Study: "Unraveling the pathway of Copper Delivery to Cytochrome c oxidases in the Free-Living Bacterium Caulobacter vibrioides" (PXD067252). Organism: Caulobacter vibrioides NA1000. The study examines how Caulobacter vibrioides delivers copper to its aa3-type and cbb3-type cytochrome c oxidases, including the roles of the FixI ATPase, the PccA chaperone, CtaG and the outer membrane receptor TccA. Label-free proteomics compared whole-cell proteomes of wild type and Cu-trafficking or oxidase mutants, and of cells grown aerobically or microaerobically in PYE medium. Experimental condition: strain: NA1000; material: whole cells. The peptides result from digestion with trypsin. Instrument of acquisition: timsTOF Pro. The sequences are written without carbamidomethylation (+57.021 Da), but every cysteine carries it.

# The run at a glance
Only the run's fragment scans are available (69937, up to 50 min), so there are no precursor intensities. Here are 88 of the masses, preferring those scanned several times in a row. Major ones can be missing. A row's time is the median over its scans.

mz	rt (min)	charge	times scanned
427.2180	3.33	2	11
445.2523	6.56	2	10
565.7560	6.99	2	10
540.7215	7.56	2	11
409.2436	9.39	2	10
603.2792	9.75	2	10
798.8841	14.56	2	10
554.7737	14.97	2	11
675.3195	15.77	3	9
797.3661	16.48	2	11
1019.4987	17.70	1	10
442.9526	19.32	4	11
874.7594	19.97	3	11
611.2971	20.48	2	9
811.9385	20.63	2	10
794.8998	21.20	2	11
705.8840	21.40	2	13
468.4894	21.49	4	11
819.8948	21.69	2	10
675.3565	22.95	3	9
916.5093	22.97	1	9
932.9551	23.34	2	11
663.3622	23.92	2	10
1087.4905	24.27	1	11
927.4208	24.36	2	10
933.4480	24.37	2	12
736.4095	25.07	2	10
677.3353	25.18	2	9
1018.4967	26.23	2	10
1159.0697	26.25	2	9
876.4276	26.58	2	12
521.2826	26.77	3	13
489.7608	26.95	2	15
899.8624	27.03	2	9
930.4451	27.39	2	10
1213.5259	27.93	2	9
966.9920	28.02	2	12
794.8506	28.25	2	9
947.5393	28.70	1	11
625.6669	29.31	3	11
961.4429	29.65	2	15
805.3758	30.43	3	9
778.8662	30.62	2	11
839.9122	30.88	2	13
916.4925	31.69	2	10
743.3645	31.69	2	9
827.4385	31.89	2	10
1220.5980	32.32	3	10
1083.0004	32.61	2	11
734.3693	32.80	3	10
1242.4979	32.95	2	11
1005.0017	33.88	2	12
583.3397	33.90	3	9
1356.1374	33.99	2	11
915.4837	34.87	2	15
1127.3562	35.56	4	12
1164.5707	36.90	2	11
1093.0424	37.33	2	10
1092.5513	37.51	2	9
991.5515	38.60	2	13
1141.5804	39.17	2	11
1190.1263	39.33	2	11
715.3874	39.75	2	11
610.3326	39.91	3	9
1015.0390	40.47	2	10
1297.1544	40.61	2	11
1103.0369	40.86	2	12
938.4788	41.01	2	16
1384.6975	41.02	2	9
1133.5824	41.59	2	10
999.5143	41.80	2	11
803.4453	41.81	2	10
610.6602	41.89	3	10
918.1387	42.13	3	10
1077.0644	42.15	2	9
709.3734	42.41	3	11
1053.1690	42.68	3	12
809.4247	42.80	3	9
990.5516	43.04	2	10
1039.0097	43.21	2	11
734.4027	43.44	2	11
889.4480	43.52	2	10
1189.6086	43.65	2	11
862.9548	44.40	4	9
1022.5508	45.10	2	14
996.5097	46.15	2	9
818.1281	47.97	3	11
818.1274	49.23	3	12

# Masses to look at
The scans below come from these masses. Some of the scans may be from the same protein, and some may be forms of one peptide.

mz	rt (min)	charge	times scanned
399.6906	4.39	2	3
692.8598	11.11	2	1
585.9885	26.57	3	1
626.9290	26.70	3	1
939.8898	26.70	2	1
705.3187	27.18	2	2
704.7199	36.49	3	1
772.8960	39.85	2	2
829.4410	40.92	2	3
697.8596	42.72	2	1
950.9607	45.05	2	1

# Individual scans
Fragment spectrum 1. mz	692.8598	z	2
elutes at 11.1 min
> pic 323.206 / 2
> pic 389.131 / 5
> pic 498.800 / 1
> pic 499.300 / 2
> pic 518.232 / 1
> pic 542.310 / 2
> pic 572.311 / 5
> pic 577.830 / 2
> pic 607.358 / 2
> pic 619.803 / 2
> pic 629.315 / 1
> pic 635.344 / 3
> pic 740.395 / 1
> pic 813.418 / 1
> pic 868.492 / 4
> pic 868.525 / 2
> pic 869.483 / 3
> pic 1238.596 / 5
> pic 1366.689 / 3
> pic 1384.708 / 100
Annotated peaks:
* 572.31 = y6
* 868.49 = y9
* 498.80 = y10^2+
* 542.31 = y11^2+
* 577.83 = y12^2+
* 635.34 = y13^2+
* 389.13 = b4
* 813.42 = b8
* 1238.60 = b13
* 619.80 = b13^2+
* 1384.71 = parent
* 499.30 = y10^2+ M+1
Call: DDASKPAKPAAADK
Reliability: 0.99
From: Ring hydroxylating diooxygenase (CCNA_00774, A0A0H3C7S2)

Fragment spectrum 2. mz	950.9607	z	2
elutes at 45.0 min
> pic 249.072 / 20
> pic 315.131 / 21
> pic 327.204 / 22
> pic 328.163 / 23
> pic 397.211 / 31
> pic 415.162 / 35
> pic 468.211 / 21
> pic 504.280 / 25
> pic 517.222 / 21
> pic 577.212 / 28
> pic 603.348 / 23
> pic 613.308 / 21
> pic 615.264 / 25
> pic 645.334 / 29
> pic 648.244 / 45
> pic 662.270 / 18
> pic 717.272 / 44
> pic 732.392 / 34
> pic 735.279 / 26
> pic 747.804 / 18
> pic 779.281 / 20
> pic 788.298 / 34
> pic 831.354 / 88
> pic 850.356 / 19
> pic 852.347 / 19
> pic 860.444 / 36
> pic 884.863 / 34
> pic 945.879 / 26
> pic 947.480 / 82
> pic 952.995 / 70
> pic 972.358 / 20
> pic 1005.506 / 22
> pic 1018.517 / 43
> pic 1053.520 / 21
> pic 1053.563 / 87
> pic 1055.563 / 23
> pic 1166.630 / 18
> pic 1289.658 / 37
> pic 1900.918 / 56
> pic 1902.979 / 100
Annotated peaks:
* 1053.56 = y9
* 1166.63 = y10
* 577.21 = b5
* 648.24 = b6
* 735.28 = b7
* 717.27 = b7-18
* 1900.92 = parent
* 315.13 = int. AQD
Call: MAQDMASIPVEALSFYK
Reliability: 0.90
From: Enoyl-CoA hydratase/isomerase family (CCNA_01794, A0A0H3C7F5)

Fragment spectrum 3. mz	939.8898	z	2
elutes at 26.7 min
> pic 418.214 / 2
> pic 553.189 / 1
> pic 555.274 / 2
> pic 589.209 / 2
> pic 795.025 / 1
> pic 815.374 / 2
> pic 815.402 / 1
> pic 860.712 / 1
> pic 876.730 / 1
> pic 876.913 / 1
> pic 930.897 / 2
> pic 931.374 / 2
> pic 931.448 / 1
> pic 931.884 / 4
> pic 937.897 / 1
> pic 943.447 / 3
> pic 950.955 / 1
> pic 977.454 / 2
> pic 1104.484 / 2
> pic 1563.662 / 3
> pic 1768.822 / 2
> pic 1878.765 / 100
Annotated peaks:
* 418.21 = y3
* 555.27 = y4
* 815.40 = y6
* 1104.48 = y8
* 1563.66 = y13
* 589.21 = b6
* 930.90 = parent-18^2+
* 931.37 = parent-17^2+
* 1878.77 = parent
Call: EADGTDSVECPYHGWR
Reliability: 0.90
From: Ring hydroxylating diooxygenase (CCNA_00774, A0A0H3C7S2)

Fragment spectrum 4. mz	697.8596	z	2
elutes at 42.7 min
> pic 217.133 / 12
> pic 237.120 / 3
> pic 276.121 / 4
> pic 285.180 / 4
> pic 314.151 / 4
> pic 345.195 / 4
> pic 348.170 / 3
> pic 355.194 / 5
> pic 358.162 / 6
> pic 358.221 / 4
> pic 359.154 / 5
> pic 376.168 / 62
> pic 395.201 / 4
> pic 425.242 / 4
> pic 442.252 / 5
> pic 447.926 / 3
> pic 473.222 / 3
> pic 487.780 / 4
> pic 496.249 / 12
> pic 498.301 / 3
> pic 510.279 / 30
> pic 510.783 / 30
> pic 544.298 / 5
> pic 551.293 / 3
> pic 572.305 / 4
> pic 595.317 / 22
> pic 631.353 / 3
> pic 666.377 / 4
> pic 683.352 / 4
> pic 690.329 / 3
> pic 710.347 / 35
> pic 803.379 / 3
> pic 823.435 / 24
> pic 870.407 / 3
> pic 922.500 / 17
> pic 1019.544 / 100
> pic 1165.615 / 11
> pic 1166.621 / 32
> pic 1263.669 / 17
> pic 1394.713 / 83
Annotated peaks:
* 395.20 = y3
* 496.25 = y4
* 595.32 = y5
* 710.35 = y6
* 823.44 = y7
* 922.50 = y8
* 1019.54 = y9
* 510.28 = y9^2+
* 1166.62 = y10
* 1263.67 = y11
* 376.17 = b3
* 473.22 = b4
* 358.16 = b3-18
* 348.17 = a3
* 1394.71 = parent
* 425.24 = int. PVID
* 510.78 = y9^2+ M+1
Call: MPFPVIDVTYGR
Reliability: 0.99
From: Putative outer membrane protein CC_0351 (CC_0351, Q9AB80)

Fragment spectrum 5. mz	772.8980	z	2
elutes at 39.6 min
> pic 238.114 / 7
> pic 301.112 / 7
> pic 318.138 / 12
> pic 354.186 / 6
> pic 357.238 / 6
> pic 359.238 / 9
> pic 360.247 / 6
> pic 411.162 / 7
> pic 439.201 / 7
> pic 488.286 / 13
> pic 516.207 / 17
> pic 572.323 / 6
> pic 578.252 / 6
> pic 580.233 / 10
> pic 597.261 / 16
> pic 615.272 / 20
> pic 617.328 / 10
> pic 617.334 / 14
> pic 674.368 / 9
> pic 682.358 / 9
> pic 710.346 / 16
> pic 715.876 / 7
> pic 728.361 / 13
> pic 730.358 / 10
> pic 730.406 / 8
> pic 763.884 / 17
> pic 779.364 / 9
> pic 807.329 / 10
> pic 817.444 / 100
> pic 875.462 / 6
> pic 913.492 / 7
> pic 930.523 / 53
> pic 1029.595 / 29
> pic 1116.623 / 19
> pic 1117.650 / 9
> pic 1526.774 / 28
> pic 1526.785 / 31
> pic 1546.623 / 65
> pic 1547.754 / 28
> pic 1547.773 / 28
Annotated peaks:
* 359.24 = y3
* 488.29 = y4
* 617.33 = y5
* 730.41 = y6
* 817.44 = y7
* 930.52 = y8
* 1029.60 = y9
* 1116.62 = y10
* 715.88 = y13^2+
* 301.11 = b4
* 516.21 = b6
* 615.27 = b7
* 728.36 = b8
* 913.49 = y8-17
* 411.16 = b5-18
* 597.26 = b7-18
* 710.35 = b8-18
* 763.88 = parent-18^2+
Call: GGEGQSVLSLEEALR
Reliability: 0.99
From: Threonine--tRNA ligase (thrS, B8GZS7)

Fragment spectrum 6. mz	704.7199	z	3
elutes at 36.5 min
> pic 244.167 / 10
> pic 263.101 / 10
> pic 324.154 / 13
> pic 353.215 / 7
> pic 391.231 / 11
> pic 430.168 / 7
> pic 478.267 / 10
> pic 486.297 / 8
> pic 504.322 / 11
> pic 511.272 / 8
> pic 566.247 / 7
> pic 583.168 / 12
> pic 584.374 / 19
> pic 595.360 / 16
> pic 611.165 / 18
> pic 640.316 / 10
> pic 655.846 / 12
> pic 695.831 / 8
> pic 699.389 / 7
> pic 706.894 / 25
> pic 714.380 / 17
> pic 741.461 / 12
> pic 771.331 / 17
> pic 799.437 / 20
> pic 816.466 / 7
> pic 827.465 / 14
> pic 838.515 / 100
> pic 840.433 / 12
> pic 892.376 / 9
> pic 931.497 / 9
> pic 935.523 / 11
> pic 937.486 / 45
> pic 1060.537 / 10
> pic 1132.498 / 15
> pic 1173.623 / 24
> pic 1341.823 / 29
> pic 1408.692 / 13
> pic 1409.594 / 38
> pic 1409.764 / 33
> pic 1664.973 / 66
Annotated peaks:
* 244.17 = y2
* 741.46 = y8
* 838.52 = y9
* 1341.82 = y14
* 1664.97 = y17
* 263.10 = b2
* 771.33 = b7
* 430.17 = b4-18
* 324.15 = int. PPE
* 353.22 = int. PGVV
* 391.23 = int. PPPV
* 504.32 = int. PPPVI
Call: FDGQPPEPPPVIPGVVGGKPK
Reliability: 0.90
From: Ring hydroxylating diooxygenase (CCNA_00774, A0A0H3C7S2)
Apparently also in the isolation window: VHLEDGSWVLVR, charge 2, m/z 705.38; its peaks: y7 816.47, y8 931.50, y9 1060.54, y10 1173.62

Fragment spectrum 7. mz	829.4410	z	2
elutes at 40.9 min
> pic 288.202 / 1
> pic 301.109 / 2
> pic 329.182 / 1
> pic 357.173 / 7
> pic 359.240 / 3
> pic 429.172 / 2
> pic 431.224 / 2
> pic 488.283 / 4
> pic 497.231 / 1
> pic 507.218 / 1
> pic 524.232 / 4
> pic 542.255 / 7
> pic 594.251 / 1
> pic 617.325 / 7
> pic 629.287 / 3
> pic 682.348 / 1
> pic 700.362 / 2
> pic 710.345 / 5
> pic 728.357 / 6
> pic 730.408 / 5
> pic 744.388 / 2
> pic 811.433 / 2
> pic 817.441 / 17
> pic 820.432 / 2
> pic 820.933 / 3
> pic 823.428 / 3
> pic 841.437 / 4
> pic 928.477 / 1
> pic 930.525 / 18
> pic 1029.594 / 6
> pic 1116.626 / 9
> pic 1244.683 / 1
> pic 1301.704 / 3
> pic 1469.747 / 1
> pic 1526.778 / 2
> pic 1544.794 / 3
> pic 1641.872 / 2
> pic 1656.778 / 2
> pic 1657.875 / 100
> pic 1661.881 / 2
Relative to scan 5, this peptide measures about 113.09 Da heavier. Recurring here: that scan's y3, y4, y5, y6, y7, y8, y9 and y10. Moved by the same mass: that scan's b6 to 629.29 (b7 here), b7 to 728.36 (b8 here), b8 to 841.44 (b9 here).
Annotated peaks:
* 288.20 = y2
* 359.24 = y3
* 488.28 = y4
* 617.33 = y5
* 730.41 = y6
* 817.44 = y7
* 930.53 = y8
* 1029.59 = y9
* 1116.63 = y10
* 1244.68 = y11
* 1301.70 = y12
* 744.39 = y14^2+
* 1544.79 = y15
* 357.17 = b4
* 542.26 = b6
* 629.29 = b7
* 728.36 = b8
* 841.44 = b9
* 928.48 = b10
* 1469.75 = y14-18
* 1526.78 = y15-18
* 710.35 = b8-18
* 823.43 = b9-18
* 329.18 = a4
* 700.36 = a8
* 820.43 = parent-18^2+
* 820.93 = parent-17^2+
* 1657.88 = parent
Call: LGGEGQSVLSLEEALR
Reliability: 0.99
From: Threonine--tRNA ligase (thrS, B8GZS7)

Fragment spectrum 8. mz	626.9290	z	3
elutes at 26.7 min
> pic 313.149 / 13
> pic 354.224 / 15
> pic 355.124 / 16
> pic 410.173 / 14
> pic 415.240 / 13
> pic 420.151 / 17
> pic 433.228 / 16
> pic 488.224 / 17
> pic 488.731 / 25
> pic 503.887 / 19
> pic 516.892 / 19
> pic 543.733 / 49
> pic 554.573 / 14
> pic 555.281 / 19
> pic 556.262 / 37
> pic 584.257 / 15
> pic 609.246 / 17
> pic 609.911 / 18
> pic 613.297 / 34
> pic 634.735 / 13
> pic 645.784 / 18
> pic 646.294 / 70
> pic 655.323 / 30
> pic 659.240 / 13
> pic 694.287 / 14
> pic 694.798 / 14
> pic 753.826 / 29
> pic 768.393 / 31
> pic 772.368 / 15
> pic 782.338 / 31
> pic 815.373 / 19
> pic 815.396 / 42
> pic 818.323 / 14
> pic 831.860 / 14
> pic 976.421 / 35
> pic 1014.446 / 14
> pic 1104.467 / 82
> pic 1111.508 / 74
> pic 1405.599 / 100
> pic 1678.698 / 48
The same neutral mass as scan 3, at another charge and at about the same time. The peaks in common include that scan's y4, y6 and y8.
Annotated peaks:
* 555.28 = y4
* 815.40 = y6
* 1104.47 = y8
* 645.78 = y10^2+
* 1405.60 = y11
* 753.83 = y12^2+
* 782.34 = y13^2+
* 1678.70 = y14
* 543.73 = y8-18^2+
* 355.12 = b4-18
Call: EADGTDSVECPYHGWR
Reliability: 0.99
From: Ring hydroxylating diooxygenase (CCNA_00774, A0A0H3C7S2)

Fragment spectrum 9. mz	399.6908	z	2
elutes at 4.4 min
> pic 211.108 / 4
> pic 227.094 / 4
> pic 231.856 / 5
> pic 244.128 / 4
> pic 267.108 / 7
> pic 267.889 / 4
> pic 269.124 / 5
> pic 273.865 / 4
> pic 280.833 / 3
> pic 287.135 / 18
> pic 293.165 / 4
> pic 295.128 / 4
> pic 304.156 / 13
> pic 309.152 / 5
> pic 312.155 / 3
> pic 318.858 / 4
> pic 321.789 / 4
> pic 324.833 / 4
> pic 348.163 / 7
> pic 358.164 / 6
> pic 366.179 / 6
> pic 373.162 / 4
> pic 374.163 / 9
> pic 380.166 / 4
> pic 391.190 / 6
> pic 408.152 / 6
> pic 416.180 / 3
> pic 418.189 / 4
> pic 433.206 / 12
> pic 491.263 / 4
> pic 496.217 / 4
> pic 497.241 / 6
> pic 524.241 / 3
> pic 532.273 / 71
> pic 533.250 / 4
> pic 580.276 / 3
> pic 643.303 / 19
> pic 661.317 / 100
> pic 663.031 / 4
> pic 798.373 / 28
Annotated peaks: no assignments
Call: no reliable match

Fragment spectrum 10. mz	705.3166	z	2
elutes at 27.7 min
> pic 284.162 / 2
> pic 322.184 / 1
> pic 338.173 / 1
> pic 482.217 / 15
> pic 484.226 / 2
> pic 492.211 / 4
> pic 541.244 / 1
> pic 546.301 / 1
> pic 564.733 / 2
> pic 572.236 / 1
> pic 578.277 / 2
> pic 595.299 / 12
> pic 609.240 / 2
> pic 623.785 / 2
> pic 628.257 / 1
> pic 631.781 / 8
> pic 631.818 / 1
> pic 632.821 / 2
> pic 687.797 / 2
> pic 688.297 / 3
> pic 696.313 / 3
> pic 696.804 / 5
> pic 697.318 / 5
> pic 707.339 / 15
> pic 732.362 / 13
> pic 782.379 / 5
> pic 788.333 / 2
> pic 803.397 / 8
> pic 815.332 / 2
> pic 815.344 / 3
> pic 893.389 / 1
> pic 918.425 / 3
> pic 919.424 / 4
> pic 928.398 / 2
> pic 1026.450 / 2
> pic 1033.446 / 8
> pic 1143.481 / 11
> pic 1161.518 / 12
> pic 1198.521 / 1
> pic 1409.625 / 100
Annotated peaks:
* 482.22 = y3
* 595.30 = y4
* 732.36 = y5
* 803.40 = y6
* 918.43 = y7
* 1033.45 = y8
* 1161.52 = y9
* 631.78 = y10^2+
* 492.21 = b4
* 815.33 = b7
* 928.40 = b8
* 578.28 = y4-17
* 1143.48 = y9-18
* 696.31 = parent-18^2+
* 696.80 = parent-17^2+
* 1409.63 = parent
Call: FTQDDAHIFCR
Reliability: 0.99
From: Threonine--tRNA ligase (thrS, B8GZS7)

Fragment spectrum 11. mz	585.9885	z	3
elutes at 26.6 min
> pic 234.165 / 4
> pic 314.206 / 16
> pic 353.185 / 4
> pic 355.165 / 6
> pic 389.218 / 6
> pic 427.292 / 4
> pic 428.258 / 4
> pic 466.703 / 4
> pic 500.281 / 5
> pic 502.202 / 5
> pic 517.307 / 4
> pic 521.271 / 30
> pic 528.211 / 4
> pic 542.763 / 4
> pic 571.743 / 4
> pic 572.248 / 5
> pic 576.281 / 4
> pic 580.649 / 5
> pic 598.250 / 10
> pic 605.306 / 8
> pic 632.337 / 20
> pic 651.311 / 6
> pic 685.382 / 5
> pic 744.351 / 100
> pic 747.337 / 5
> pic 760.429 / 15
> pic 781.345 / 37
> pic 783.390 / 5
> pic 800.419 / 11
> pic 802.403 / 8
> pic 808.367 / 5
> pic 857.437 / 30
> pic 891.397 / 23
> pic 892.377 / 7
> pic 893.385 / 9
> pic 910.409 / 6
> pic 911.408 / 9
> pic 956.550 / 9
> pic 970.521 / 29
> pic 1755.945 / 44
Annotated peaks:
* 517.31 = y4
* 632.34 = y5
* 760.43 = y6
* 956.55 = y8
* 500.28 = y4-17
* 1755.95 = parent
Call: EGRPFVNPVKDQTLR
Reliability: 0.90
From: Ring hydroxylating diooxygenase (CCNA_00774, A0A0H3C7S2)
Apparently also in the isolation window: TVLIPQENEK, charge 2, m/z 585.82; its peaks: b3 314.21, b4 427.29, y6 744.35, y7 857.44, y8 970.52

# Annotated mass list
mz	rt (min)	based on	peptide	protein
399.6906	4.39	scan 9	unassigned	-
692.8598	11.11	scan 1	DDASKPAKPAAADK	Ring hydroxylating diooxygenase (A0A0H3C7S2)
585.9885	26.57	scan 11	EGRPFVNPVKDQTLR	Ring hydroxylating diooxygenase (A0A0H3C7S2)
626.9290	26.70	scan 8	EADGTDSVECPYHGWR	Ring hydroxylating diooxygenase (A0A0H3C7S2)
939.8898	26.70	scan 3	EADGTDSVECPYHGWR	Ring hydroxylating diooxygenase (A0A0H3C7S2)
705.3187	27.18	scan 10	FTQDDAHIFCR	thrS
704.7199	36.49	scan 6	FDGQPPEPPPVIPGVVGGKPK	Ring hydroxylating diooxygenase (A0A0H3C7S2)
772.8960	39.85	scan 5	GGEGQSVLSLEEALR	thrS
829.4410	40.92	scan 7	LGGEGQSVLSLEEALR	thrS
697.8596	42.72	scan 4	MPFPVIDVTYGR	CC_0351
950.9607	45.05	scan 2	MAQDMASIPVEALSFYK	Enoyl-CoA hydratase/isomerase family (A0A0H3C7F5)

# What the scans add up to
- Scans 1, 3, 6, 8 and 11: 4 peptides of Ring hydroxylating diooxygenase (CCNA_00774, A0A0H3C7S2). These scans cover residues 5-18, 84-99, 147-167 and 352-366 of its 369 residues.
- Scans 5, 7 and 10: 3 peptides of Threonine--tRNA ligase (thrS, B8GZS7). These scans cover residues 385-395 and 617-632 of its 655 residues.